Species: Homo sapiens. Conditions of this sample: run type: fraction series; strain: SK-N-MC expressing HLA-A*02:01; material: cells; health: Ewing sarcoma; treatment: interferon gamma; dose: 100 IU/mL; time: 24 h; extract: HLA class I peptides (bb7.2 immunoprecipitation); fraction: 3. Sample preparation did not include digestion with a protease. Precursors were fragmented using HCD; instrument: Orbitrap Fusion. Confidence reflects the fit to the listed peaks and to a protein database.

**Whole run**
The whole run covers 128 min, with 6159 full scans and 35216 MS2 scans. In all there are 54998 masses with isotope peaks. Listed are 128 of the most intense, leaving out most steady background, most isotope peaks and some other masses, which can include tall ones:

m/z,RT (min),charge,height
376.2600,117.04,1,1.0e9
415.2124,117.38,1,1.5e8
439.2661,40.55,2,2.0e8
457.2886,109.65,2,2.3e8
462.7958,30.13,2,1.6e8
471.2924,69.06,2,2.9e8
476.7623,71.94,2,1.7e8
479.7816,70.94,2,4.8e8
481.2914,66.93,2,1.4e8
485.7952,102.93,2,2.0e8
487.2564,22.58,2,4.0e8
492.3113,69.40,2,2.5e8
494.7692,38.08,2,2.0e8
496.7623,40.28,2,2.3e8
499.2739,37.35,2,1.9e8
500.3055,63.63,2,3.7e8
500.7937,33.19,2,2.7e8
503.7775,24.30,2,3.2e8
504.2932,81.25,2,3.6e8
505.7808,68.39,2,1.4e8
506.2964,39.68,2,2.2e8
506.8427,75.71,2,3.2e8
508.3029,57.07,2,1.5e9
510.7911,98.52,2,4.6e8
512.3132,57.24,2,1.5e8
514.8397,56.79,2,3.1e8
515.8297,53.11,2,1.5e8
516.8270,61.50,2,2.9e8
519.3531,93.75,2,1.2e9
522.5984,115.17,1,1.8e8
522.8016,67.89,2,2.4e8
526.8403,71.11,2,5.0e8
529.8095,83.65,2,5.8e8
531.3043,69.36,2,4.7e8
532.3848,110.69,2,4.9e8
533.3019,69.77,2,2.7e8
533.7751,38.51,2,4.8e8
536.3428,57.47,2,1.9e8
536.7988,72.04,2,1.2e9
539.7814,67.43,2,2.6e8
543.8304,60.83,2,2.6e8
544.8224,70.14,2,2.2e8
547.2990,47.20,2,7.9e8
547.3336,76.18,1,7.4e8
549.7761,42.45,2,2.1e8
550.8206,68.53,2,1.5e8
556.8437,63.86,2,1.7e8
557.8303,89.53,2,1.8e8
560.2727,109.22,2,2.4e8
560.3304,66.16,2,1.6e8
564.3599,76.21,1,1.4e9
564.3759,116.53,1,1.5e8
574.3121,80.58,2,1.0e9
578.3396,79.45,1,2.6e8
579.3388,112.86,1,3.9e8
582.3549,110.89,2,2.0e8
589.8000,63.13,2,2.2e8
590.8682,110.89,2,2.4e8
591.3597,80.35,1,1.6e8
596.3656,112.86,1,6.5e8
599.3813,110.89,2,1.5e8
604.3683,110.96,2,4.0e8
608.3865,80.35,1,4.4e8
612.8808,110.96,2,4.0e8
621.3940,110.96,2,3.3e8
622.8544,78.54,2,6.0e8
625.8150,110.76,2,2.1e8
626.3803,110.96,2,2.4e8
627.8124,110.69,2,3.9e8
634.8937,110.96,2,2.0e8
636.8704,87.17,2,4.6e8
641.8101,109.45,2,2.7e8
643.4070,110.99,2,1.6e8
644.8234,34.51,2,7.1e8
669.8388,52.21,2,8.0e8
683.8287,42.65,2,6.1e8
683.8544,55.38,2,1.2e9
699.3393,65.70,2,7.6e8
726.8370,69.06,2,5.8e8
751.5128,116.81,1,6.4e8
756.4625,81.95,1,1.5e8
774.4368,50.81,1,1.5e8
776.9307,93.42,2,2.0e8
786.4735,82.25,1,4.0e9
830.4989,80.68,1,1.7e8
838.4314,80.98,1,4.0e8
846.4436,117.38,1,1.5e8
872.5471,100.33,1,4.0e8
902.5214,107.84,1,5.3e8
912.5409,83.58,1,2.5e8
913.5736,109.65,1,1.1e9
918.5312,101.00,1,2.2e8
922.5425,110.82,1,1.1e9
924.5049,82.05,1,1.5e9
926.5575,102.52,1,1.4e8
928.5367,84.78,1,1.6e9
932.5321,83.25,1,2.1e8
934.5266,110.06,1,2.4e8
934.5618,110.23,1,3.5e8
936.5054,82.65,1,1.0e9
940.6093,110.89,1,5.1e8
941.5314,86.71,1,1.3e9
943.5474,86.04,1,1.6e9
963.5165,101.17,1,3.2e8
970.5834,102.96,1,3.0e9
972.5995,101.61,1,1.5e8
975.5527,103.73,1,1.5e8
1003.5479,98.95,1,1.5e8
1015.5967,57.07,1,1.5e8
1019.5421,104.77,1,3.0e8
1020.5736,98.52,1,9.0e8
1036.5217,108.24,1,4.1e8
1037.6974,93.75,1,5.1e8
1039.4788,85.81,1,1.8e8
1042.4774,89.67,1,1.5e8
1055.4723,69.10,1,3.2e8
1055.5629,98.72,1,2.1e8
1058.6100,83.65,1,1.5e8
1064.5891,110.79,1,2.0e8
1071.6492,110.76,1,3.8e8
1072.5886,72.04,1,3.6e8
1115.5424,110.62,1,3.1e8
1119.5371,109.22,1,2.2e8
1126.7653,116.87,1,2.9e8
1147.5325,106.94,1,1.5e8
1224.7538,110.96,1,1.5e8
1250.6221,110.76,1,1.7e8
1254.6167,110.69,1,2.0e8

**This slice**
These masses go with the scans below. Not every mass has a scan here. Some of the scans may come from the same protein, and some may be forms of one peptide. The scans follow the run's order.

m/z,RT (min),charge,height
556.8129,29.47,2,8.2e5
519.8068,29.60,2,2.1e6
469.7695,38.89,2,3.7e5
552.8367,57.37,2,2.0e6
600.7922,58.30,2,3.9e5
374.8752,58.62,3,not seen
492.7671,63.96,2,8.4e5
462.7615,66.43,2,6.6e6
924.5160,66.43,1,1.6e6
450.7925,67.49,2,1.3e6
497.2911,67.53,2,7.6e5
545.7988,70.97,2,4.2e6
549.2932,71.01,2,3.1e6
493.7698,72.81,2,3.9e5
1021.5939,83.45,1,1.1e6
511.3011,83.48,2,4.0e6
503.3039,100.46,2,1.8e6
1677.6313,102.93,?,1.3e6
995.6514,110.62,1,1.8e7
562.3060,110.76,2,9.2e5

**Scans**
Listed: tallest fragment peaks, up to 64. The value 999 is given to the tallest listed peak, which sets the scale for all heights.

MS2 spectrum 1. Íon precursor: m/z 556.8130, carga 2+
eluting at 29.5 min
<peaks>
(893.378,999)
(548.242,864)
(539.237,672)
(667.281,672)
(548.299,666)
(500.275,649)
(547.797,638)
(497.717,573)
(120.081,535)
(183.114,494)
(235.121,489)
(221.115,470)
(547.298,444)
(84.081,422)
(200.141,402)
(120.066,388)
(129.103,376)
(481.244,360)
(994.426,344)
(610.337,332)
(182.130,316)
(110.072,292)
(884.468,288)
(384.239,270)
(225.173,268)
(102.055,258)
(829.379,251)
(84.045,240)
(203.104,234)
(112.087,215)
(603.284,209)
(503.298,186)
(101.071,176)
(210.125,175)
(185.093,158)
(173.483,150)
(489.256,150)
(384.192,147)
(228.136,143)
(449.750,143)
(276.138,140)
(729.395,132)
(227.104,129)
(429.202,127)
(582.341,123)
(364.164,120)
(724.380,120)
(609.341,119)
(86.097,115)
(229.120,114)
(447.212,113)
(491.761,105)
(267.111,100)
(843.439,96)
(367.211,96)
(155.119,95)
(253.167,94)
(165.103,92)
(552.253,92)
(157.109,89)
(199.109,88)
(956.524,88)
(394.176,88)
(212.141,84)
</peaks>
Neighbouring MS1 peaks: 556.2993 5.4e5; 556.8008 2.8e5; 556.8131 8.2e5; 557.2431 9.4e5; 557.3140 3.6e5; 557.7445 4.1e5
Labelled peaks: 503.298 (y4) | 729.395 (y6) | 843.439 (y7) | 956.524 (y8) | 384.239 (b3) | 610.337 (b5) | 724.380 (b6) | 253.167 (b2-NH3) | 367.211 (b3-NH3) | 582.341 (a5) | 548.299 (precursor-NH3²⁺) | 84.045 (Imm-E-H2O) | 86.097 (Imm-L/I) | 102.055 (Imm-E) | 112.087 (Imm-R-NH3)
What it could be:
- RLNPENRTL - 99%
Looks chimeric with: KM[Oxidation]FEDPETT, 2+, precursor 557.24. Ions: 120.066 (y1) | 221.115 (y2) | 276.138 (b2) | 447.212 (y4) | 552.253 (b4) | 667.281 (b5) | 893.378 (b7) | 994.426 (b8)

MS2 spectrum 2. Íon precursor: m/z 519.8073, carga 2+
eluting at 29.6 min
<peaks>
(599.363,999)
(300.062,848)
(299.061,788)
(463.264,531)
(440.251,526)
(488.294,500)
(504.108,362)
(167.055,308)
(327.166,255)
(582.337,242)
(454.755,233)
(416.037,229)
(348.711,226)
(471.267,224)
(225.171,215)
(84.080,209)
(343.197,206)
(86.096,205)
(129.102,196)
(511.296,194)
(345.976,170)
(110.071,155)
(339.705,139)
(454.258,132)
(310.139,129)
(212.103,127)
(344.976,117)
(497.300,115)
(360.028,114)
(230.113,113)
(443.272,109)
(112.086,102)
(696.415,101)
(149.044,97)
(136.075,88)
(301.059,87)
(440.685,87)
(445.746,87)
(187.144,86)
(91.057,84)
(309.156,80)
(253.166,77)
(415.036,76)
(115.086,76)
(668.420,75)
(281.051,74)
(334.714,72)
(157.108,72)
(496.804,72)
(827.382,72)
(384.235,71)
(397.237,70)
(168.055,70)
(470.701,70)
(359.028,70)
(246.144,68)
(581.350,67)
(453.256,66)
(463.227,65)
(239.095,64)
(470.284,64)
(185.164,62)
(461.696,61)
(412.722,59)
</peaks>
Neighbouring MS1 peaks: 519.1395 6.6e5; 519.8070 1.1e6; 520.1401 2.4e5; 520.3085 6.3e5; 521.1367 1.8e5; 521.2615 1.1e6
Labelled peaks: 246.144 (y2) | 343.197 (y3) | 440.251 (y4) | 384.235 (b3) | 471.267 (b4) | 599.363 (b5) | 696.415 (b6) | 348.711 (b6²⁺) | 397.237 (b7²⁺) | 454.258 (b8²⁺) | 253.166 (b2-NH3) | 453.256 (b4-H2O) | 581.350 (b5-H2O) | 582.337 (b5-NH3) | 339.705 (b6-H2O²⁺) | 445.746 (b8-NH3²⁺) | 443.272 (a4) | 668.420 (a6) | 511.296 (precursor-NH3²⁺) | 309.156 (int. PPN) | 84.080 (Imm-K-NH3) | 86.096 (Imm-L/I) | 112.086 (Imm-R-NH3)
What it could be:
- RLNSKPPNI - 99%

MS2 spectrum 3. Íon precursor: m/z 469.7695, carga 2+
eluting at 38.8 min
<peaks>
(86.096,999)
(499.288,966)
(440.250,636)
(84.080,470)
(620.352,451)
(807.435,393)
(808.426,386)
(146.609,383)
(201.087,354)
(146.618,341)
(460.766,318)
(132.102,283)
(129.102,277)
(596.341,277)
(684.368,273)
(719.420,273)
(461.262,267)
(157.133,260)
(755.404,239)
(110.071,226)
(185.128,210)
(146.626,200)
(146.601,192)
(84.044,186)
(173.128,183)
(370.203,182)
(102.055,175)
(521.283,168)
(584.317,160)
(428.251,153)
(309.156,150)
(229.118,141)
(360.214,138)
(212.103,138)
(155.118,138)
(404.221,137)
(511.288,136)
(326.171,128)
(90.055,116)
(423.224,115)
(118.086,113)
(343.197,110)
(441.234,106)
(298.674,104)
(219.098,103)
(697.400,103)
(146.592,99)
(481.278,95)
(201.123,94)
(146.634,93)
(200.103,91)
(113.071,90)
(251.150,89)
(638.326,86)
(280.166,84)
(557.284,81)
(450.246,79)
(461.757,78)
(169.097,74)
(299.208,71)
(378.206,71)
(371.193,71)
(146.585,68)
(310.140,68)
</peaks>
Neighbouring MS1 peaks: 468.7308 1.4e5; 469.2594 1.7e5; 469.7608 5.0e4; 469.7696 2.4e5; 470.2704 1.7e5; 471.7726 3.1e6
Labelled peaks: 132.102 (y1) | 343.197 (y3) | 440.250 (y4) | 511.288 (y5) | 299.208 (b3) | 428.251 (b4) | 499.288 (b5) | 596.341 (b6) | 298.674 (b6²⁺) | 807.435 (b8) | 404.221 (b8²⁺) | 229.118 (y2-NH3) | 326.171 (y3-NH3) | 423.224 (y4-NH3) | 481.278 (b5-H2O) | 460.766 (precursor-H2O²⁺) | 309.156 (int. PPN) | 371.193 (int. VAEA) | 84.044 (Imm-E-H2O) | 84.080 (Imm-K-NH3) | 86.096 (Imm-L/I) | 102.055 (Imm-E)
What it could be:
- KVAEAPPNL - 99%

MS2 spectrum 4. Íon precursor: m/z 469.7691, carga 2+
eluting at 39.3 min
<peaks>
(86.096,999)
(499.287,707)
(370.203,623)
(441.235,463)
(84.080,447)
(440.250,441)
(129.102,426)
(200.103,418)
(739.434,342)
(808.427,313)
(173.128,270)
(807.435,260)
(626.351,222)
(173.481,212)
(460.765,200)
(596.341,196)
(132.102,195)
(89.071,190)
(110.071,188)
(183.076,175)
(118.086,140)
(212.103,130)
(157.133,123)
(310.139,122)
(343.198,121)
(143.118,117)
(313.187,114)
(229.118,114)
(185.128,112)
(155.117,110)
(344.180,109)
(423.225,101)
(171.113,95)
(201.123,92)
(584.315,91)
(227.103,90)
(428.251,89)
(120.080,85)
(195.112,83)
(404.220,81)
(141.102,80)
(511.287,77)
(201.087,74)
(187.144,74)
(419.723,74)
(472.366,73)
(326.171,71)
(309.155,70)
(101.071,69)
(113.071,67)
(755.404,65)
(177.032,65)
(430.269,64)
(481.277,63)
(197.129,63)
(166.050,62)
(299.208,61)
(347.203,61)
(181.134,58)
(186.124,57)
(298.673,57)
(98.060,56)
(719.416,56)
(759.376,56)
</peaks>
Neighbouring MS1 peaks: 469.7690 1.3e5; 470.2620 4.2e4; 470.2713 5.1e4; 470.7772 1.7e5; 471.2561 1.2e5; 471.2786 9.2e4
Same precursor as scan 3 and at about the same time. The peaks in common include scan 3's b6, b6²⁺, b8, b8²⁺, y1, y3, y4 and y5.
Labelled peaks: 132.102 (y1) | 343.198 (y3) | 440.250 (y4) | 511.287 (y5) | 299.208 (b3) | 428.251 (b4) | 499.287 (b5) | 596.341 (b6) | 298.673 (b6²⁺) | 347.203 (b7²⁺) | 807.435 (b8) | 404.220 (b8²⁺) | 229.118 (y2-NH3) | 326.171 (y3-NH3) | 423.225 (y4-NH3) | 481.277 (b5-H2O) | 460.765 (precursor-H2O²⁺) | 309.155 (int. PPN) | 84.080 (Imm-K-NH3) | 86.096 (Imm-L/I)
What it could be:
- KVAEAPPNL - 99%

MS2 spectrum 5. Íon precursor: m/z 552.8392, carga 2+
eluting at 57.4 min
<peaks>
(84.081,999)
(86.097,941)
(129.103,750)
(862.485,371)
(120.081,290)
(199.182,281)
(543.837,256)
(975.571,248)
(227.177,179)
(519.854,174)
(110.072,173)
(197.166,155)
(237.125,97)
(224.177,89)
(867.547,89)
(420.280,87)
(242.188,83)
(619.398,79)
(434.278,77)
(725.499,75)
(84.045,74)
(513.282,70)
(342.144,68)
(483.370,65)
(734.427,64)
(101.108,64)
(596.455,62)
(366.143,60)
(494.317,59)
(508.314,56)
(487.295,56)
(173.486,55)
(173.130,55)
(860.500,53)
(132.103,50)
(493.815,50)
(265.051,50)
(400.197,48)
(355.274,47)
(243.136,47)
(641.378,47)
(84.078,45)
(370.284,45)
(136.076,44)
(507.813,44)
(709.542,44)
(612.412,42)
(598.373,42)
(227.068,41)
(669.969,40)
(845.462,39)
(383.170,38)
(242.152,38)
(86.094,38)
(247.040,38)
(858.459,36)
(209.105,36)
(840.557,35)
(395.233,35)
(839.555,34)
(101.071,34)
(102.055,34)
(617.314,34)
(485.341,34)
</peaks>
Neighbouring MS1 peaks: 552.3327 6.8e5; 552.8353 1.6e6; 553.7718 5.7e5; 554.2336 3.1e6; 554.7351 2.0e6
Labelled peaks: none made
What it could be: unidentified

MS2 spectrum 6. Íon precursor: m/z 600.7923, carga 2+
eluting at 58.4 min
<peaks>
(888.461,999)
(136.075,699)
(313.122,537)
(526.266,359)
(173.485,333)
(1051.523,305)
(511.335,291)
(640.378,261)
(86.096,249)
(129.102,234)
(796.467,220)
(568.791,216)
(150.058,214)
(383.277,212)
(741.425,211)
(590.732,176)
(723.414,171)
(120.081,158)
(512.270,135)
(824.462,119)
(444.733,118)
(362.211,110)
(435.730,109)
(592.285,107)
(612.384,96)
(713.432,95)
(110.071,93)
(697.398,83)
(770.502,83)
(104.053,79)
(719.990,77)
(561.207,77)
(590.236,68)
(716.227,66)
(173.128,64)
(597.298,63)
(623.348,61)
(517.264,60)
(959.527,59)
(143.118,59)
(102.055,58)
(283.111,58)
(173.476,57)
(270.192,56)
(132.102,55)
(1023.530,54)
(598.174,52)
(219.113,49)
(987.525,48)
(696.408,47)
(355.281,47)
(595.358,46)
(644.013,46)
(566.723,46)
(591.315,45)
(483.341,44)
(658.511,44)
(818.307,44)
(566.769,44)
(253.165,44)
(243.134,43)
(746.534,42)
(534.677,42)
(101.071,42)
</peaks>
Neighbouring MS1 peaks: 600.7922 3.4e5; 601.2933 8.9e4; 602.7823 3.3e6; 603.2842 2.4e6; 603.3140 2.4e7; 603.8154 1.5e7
Labelled peaks: 150.058 (y1) | 313.122 (y2) | 561.207 (y4) | 818.307 (y6) | 270.192 (b2) | 383.277 (b3) | 511.335 (b4) | 640.378 (b5) | 741.425 (b6) | 888.461 (b7) | 444.733 (b7²⁺) | 1051.523 (b8) | 526.266 (b8²⁺) | 253.165 (b2-NH3) | 623.348 (b5-NH3) | 723.414 (b6-H2O) | 362.211 (b6-H2O²⁺) | 824.462 (b7-CH4SO) | 435.730 (b7-H2O²⁺) | 987.525 (b8-CH4SO) | 517.264 (b8-H2O²⁺) | 355.281 (a3) | 483.341 (a4) | 612.384 (a5) | 713.432 (a6) | 1023.530 (a8) | 568.791 (precursor-CH4SO²⁺) | 86.096 (Imm-L/I) | 101.071 (Imm-Q) | 102.055 (Imm-E) | 104.053 (Imm-M) | 136.075 (Imm-Y)
What it could be:
- RLLQETM[Oxidation]YM - 99%

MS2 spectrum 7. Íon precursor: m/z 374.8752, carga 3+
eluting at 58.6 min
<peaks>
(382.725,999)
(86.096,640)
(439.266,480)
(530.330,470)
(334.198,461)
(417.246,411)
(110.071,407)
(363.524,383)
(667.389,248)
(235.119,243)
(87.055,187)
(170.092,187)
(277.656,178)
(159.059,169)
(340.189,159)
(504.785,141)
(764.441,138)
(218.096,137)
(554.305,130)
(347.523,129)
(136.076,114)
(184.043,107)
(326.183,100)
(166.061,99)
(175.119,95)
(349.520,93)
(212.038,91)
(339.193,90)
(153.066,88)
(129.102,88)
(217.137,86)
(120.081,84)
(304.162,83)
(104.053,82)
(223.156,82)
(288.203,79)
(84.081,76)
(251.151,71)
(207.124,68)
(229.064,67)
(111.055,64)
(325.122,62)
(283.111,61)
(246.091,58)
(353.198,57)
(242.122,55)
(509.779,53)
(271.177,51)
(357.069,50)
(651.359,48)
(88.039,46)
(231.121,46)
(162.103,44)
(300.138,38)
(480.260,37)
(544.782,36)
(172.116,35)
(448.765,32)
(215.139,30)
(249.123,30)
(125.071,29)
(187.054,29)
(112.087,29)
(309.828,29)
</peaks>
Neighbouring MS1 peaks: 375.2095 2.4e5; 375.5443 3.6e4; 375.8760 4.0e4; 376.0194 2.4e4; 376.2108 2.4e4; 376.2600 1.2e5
Labelled peaks: 288.203 (y2) | 417.246 (y3) | 530.330 (y4) | 667.389 (y5) | 334.198 (y5²⁺) | 764.441 (y6) | 382.725 (y6²⁺) | 439.266 (y7²⁺) | 504.785 (y8²⁺) | 246.091 (b2) | 271.177 (y2-NH3) | 229.064 (b2-NH3) | 87.055 (a1) | 218.096 (a2) | 207.124 (int. PH-CO) | 223.156 (int. HL-CO) | 235.119 (int. PH) | 251.151 (int. HL) | 86.096 (Imm-L/I) | 104.053 (Imm-M) | 110.071 (Imm-H) | 112.087 (Imm-R-NH3)
What it could be:
- NMLPHLERI - 99%

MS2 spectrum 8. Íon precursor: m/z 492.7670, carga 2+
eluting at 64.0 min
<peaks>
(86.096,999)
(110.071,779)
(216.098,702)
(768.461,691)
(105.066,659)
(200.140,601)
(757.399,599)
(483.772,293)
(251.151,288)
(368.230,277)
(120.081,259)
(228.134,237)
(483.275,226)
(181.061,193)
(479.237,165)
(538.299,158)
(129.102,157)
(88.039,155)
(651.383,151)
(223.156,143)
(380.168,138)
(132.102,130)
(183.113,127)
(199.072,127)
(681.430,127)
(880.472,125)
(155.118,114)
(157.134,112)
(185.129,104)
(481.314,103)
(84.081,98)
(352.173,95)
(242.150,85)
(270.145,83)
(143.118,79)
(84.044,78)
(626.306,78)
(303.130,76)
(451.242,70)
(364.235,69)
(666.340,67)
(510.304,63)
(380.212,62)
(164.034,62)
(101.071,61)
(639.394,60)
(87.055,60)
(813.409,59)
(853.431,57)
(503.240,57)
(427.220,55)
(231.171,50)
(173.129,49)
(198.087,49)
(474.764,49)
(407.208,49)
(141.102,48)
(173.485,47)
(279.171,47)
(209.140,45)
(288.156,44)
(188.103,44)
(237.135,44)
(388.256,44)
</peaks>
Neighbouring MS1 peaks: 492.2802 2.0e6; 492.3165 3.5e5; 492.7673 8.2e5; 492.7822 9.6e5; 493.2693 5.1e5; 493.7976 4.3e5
Labelled peaks: 132.102 (y1) | 279.171 (y2) | 757.399 (y7) | 228.134 (b2) | 853.431 (b8) | 427.220 (b8²⁺) | 87.055 (a1) | 200.140 (a2) | 380.168 (int. GNAH) | 86.096 (Imm-L/I) | 110.071 (Imm-H) | 120.081 (Imm-F)
What it could be:
- NLGNAHVFL - 90%
Looks chimeric with: SQSSLIHLV, 2+, precursor 492.28. Ions: 216.098 (b2) | 231.171 (y2) | 303.130 (b3) | 368.230 (y3) | 481.314 (y4) | 681.430 (y6) | 768.461 (y7)

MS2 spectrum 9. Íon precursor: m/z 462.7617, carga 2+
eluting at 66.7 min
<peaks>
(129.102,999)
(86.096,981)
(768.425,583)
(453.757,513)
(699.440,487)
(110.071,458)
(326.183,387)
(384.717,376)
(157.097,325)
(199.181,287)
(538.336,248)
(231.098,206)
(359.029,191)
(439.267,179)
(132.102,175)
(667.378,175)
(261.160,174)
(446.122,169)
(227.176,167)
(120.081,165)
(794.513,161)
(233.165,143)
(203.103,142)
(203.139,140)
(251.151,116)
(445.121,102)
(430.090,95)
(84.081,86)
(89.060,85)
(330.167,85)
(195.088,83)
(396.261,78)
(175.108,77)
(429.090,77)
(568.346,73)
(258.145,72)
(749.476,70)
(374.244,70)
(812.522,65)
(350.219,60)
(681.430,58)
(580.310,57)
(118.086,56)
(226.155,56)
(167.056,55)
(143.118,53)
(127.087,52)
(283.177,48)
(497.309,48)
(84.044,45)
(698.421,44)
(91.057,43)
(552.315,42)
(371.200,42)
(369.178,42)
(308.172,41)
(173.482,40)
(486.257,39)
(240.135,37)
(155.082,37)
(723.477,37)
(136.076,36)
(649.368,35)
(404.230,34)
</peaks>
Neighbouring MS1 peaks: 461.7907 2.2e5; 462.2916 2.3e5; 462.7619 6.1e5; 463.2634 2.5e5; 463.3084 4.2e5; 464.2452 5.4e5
Labelled peaks: 132.102 (y1) | 326.183 (y3) | 439.267 (y4) | 538.336 (y5) | 667.378 (y6) | 768.425 (y7) | 384.717 (y7²⁺) | 157.097 (b2) | 258.145 (b3) | 486.257 (b5) | 308.172 (y3-H2O) | 649.368 (y6-H2O) | 240.135 (b3-H2O) | 369.178 (b4-H2O) | 129.102 (a2) | 453.757 (precursor-H2O²⁺) | 195.088 (int. HG) | 203.103 (int. TE-CO) | 231.098 (int. TE) | 251.151 (int. LH) | 330.167 (int. VTE) | 350.219 (int. VLH) | 84.044 (Imm-E-H2O) | 86.096 (Imm-L/I) | 110.071 (Imm-H)
What it could be:
- GVTEVLHGL - 99%

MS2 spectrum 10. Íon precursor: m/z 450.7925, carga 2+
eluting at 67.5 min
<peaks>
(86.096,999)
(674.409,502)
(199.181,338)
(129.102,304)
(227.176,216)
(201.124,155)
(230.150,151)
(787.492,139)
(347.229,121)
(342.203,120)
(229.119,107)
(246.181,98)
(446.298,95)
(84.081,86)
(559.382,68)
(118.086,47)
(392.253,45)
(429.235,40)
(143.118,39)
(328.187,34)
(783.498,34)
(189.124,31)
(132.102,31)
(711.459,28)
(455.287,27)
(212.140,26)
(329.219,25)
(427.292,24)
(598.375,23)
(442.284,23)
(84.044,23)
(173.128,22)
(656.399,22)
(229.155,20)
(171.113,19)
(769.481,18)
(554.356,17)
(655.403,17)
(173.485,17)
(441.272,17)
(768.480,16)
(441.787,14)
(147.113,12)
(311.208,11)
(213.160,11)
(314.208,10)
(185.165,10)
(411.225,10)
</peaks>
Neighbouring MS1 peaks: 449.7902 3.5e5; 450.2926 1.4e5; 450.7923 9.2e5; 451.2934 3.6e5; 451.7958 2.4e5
Labelled peaks: 118.086 (y1) | 246.181 (y2) | 347.229 (y3) | 446.298 (y4) | 559.382 (y5) | 674.409 (y6) | 787.492 (y7) | 227.176 (b2) | 342.203 (b3) | 455.287 (b4) | 554.356 (b5) | 655.403 (b6) | 783.498 (b7) | 392.253 (b7²⁺) | 229.155 (y2-NH3) | 329.219 (y3-H2O) | 656.399 (y6-H2O) | 769.481 (y7-H2O) | 199.181 (a2) | 314.208 (a3) | 427.292 (a4) | 441.787 (precursor-H2O²⁺) | 442.284 (precursor-NH3²⁺) | 173.128 (int. VT-CO) | 185.165 (int. IV-CO) | 201.124 (int. VT) | 212.140 (int. TK-H2O) | 213.160 (int. IV) | 229.119 (int. LD) | 230.150 (int. TK) | 328.187 (int. DIV) | 429.235 (int. DIVT) | 441.272 (int. LDIV) | 84.081 (Imm-K-NH3) | 86.096 (Imm-L/I)
What it could be:
- ILDIVTKV - 99%

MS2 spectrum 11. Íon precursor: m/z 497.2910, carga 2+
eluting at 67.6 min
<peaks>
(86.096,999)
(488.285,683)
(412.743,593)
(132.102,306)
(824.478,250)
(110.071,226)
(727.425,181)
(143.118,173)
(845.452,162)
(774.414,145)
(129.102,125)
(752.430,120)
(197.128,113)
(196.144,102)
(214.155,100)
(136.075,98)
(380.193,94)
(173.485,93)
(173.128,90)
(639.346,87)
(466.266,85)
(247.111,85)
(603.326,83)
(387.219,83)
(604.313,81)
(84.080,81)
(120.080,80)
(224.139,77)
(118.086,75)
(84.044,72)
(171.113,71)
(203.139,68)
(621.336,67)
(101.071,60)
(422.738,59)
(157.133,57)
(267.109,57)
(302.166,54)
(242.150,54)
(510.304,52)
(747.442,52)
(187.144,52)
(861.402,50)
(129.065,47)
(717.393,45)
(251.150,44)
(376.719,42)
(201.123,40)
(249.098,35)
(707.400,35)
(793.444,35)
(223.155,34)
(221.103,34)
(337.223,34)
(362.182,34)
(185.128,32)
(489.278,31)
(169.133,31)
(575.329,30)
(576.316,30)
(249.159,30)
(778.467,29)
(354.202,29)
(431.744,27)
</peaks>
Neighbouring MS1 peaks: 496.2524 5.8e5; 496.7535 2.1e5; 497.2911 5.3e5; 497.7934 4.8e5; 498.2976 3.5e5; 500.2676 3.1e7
Labelled peaks: 132.102 (y1) | 203.139 (y2) | 510.304 (y5) | 639.346 (y6) | 752.430 (y7) | 376.719 (y7²⁺) | 242.150 (b2) | 621.336 (b5) | 431.744 (b8²⁺) | 185.128 (y2-H2O) | 224.139 (b2-H2O) | 337.223 (b3-H2O) | 466.266 (b4-H2O) | 603.326 (b5-H2O) | 604.313 (b5-NH3) | 302.166 (b5-H2O²⁺) | 717.393 (b6-NH3) | 774.414 (b7-NH3) | 387.219 (b7-H2O²⁺) | 845.452 (b8-NH3) | 422.738 (b8-H2O²⁺) | 101.071 (a1) | 214.155 (a2) | 488.285 (precursor-H2O²⁺) | 129.065 (int. GA) | 143.118 (int. LG-CO) | 171.113 (int. LG) | 223.155 (int. HL-CO) | 249.098 (int. EH-H2O) | 251.150 (int. HL) | 267.109 (int. EH) | 362.182 (int. IEH-H2O) | 380.193 (int. IEH) | 84.044 (Imm-E-H2O) | 86.096 (Imm-L/I) | 110.071 (Imm-H)
What it could be:
- QLIEHLGAL - 99%

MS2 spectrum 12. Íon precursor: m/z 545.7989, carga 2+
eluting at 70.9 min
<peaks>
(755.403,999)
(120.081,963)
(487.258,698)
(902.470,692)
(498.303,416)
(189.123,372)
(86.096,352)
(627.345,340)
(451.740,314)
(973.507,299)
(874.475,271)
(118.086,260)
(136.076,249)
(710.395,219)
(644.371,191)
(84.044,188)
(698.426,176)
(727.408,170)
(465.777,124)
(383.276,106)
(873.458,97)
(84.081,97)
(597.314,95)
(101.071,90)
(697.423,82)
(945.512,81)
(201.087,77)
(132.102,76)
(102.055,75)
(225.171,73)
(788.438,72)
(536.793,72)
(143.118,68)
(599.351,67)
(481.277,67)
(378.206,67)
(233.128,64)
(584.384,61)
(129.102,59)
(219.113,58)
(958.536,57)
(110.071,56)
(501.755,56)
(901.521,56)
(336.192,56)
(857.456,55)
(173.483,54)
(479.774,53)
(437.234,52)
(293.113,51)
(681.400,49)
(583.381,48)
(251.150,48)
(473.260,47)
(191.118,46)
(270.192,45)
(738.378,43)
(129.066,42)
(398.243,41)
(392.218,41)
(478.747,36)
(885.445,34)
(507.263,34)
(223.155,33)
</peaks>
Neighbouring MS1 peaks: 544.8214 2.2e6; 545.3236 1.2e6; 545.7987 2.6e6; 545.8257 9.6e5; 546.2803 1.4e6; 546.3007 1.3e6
Labelled peaks: 118.086 (y1) | 189.123 (y2) | 336.192 (y3) | 270.192 (b2) | 383.276 (b3) | 498.303 (b4) | 627.345 (b5) | 755.403 (b6) | 378.206 (b6²⁺) | 902.470 (b7) | 451.740 (b7²⁺) | 973.507 (b8) | 487.258 (b8²⁺) | 481.277 (b4-NH3) | 738.378 (b6-NH3) | 885.445 (b7-NH3) | 478.747 (b8-NH3²⁺) | 599.351 (a5) | 727.408 (a6) | 874.475 (a7) | 945.512 (a8) | 536.793 (precursor-H2O²⁺) | 191.118 (int. FA-CO) | 219.113 (int. FA) | 84.044 (Imm-E-H2O) | 86.096 (Imm-L/I) | 101.071 (Imm-Q) | 102.055 (Imm-E) | 120.081 (Imm-F)
What it could be:
- RLLDEQFAV - 99%

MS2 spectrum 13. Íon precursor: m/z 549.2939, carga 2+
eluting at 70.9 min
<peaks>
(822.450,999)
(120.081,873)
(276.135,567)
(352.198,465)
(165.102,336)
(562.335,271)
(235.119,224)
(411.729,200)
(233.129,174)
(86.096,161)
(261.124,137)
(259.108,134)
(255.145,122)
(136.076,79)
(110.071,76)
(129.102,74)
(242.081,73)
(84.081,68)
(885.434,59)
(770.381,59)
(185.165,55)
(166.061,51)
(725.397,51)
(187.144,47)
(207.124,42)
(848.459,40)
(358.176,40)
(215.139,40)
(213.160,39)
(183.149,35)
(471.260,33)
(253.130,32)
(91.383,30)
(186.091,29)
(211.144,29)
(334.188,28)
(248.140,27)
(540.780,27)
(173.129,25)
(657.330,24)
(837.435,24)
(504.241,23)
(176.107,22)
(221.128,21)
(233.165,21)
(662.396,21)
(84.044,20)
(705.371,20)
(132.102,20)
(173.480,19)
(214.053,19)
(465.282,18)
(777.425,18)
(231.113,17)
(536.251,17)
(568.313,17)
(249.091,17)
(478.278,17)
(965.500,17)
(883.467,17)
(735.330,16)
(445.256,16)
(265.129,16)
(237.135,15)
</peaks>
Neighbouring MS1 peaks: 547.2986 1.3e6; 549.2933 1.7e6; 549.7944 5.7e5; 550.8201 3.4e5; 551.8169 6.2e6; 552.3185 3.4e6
Labelled peaks: 255.145 (y2) | 352.198 (y3) | 465.282 (y4) | 562.335 (y5) | 725.397 (y6) | 822.450 (y7) | 411.729 (y7²⁺) | 276.135 (b2) | 536.251 (b4) | 237.135 (y2-H2O) | 334.188 (y3-H2O) | 259.108 (b2-NH3) | 248.140 (a2) | 540.780 (precursor-NH3²⁺) | 183.149 (int. PL-CO) | 207.124 (int. PH-CO) | 211.144 (int. PL) | 233.129 (int. PY-CO) | 235.119 (int. PH) | 261.124 (int. PY) | 358.176 (int. PYP) | 445.256 (int. PLPH) | 471.260 (int. PYPL) | 568.313 (int. PYPLP) | 705.371 (int. PYPLPH) | 84.044 (Imm-Q-NH3) | 86.096 (Imm-L/I) | 110.071 (Imm-H) | 120.081 (Imm-F) | 136.076 (Imm-Y)
What it could be:
- FQPYPLPHV - 99%

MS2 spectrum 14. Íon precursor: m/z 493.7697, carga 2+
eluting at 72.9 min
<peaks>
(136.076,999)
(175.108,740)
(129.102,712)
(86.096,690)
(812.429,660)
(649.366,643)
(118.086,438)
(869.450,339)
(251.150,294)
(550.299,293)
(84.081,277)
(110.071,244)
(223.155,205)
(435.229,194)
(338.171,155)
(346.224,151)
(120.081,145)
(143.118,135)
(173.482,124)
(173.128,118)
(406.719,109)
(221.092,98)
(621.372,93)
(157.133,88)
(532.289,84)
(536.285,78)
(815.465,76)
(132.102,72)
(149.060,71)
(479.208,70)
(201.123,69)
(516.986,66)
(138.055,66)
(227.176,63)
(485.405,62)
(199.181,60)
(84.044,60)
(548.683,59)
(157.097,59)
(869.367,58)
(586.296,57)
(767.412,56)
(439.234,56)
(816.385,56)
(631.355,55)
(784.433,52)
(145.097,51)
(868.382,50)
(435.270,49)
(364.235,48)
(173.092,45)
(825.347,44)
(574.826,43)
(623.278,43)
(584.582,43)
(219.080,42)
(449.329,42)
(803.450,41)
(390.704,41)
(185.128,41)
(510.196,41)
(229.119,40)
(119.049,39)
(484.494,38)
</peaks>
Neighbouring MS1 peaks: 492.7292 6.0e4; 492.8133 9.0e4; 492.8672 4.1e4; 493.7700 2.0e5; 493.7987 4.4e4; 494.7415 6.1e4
Labelled peaks: 118.086 (y1) | 175.108 (y2) | 338.171 (y3) | 251.150 (b2) | 364.235 (b3) | 435.270 (b4) | 550.299 (b5) | 649.366 (b6) | 812.429 (b7) | 406.719 (b7²⁺) | 869.450 (b8) | 435.229 (b8²⁺) | 157.097 (y2-H2O) | 346.224 (b3-H2O) | 532.289 (b5-H2O) | 631.355 (b6-H2O) | 223.155 (a2) | 621.372 (a6) | 784.433 (a7) | 157.133 (int. LA-CO) | 185.128 (int. LA) | 199.181 (int. LL-CO) | 221.092 (int. YG) | 227.176 (int. LL) | 86.096 (Imm-L/I) | 110.071 (Imm-H) | 136.076 (Imm-Y)
What it could be:
- HLLADVYGV - 99%

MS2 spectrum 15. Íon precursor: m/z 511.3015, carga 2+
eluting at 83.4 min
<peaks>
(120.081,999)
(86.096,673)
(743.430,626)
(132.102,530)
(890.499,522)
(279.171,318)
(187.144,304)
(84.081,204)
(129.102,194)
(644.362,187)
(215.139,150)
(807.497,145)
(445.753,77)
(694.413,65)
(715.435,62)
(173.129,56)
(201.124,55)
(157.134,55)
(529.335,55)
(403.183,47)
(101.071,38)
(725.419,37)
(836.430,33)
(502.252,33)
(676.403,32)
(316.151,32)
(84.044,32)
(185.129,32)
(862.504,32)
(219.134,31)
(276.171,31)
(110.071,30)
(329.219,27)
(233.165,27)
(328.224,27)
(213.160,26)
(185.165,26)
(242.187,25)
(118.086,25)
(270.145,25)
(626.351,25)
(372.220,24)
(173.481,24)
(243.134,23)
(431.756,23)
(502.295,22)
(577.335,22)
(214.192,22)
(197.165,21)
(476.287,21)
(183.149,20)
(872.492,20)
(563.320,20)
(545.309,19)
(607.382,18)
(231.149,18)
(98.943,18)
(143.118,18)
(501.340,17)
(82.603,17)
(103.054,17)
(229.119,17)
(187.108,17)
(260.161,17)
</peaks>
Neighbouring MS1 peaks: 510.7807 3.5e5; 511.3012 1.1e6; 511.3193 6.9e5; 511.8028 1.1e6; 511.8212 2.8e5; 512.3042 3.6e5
Labelled peaks: 132.102 (y1) | 279.171 (y2) | 242.187 (b2) | 329.219 (b3) | 529.335 (b5) | 644.362 (b6) | 743.430 (b7) | 372.220 (b7²⁺) | 890.499 (b8) | 445.753 (b8²⁺) | 626.351 (b6-H2O) | 725.419 (b7-H2O) | 872.492 (b8-H2O) | 214.192 (a2) | 501.340 (a5) | 715.435 (a7) | 862.504 (a8) | 502.295 (precursor-H2O²⁺) | 173.129 (int. LS-CO) | 201.124 (int. LS) | 229.119 (int. LD) | 316.151 (int. SLD) | 403.183 (int. SSLD) | 84.081 (Imm-K-NH3) | 86.096 (Imm-L/I) | 120.081 (Imm-F)
What it could be:
- KLSSLDVFI - 99%

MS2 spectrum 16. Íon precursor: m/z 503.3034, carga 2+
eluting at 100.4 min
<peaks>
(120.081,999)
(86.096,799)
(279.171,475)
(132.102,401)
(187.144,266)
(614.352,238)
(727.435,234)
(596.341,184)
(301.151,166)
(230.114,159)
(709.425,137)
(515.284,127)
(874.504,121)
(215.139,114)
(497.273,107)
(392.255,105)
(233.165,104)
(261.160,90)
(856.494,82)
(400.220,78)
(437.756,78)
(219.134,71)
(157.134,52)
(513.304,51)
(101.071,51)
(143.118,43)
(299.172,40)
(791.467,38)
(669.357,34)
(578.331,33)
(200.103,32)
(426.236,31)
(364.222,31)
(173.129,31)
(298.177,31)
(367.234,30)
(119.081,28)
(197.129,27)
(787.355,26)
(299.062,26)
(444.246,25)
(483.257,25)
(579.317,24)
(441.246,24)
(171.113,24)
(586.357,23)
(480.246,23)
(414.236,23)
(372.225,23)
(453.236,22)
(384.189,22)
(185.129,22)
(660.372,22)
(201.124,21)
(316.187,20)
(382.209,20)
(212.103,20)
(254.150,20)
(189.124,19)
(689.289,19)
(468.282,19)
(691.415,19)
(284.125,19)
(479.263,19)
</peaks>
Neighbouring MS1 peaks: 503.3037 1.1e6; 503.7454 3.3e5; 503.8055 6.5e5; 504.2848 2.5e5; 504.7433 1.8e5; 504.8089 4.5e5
Labelled peaks: 132.102 (y1) | 279.171 (y2) | 392.255 (y3) | 791.467 (y7) | 215.139 (b2) | 316.187 (b3) | 444.246 (b4) | 515.284 (b5) | 614.352 (b6) | 727.435 (b7) | 874.504 (b8) | 261.160 (y2-H2O) | 197.129 (b2-H2O) | 298.177 (b3-H2O) | 426.236 (b4-H2O) | 497.273 (b5-H2O) | 596.341 (b6-H2O) | 709.425 (b7-H2O) | 856.494 (b8-H2O) | 187.144 (a2) | 586.357 (a6) | 143.118 (int. AV-CO) | 171.113 (int. AV) | 200.103 (int. QA) | 212.103 (int. TQ-H2O) | 230.114 (int. TQ) | 299.172 (int. QAV) | 301.151 (int. TQA) | 400.220 (int. TQAV) | 414.236 (int. ITQA) | 86.096 (Imm-L/I) | 101.071 (Imm-Q) | 120.081 (Imm-F)
What it could be:
- TITQAVIFI - 50%
- TITQAVIFL - 50%

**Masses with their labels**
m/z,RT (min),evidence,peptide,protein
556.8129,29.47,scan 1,RLNPENRTL,SLC25A17
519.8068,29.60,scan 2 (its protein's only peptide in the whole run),RLNSKPPNI,DRG1 (rests on one peptide)
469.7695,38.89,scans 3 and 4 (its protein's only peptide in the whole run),KVAEAPPNL,FHIP1A (rests on one peptide)
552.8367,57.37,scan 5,unlabelled,-
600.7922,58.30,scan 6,RLLQETM[Oxidation]YM,CCNB1
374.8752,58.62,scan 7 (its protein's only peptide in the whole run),NMLPHLERI,TIGD6 (rests on one peptide)
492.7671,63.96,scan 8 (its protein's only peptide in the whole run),NLGNAHVFL,GPSM1 (rests on one peptide)
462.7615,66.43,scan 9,GVTEVLHGL,PHF20L1
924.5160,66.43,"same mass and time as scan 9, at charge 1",GVTEVLHGL,PHF20L1
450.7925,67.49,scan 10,ILDIVTKV,RFTN2
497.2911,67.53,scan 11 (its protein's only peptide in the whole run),QLIEHLGAL,KCNAB3 (rests on one peptide)
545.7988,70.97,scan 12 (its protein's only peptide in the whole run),RLLDEQFAV,HIP1R (rests on one peptide)
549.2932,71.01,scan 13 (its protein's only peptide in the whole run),FQPYPLPHV,CLK3 (rests on one peptide)
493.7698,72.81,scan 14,HLLADVYGV,PHF20L1
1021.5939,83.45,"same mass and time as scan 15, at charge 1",KLSSLDVFI,SLC25A17
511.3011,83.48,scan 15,KLSSLDVFI,SLC25A17
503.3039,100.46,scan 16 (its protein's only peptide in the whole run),TITQAVIFI (I or L uncertain),EIF4A1 (or a close relative) (rests on one peptide)
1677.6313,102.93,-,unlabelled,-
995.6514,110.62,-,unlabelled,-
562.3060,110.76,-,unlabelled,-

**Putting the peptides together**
- Scans 1 and 15: 2 peptides of Peroxisomal membrane protein PMP34 (SLC25A17, O43808). These scans cover residues 199-207 and 236-244 of its 307 residues.
- Scans 9 and 14: 2 peptides of PHD finger protein 20-like protein 1 (PHF20L1, A8MW92). These scans cover residues 773-788 of its 1017 residues.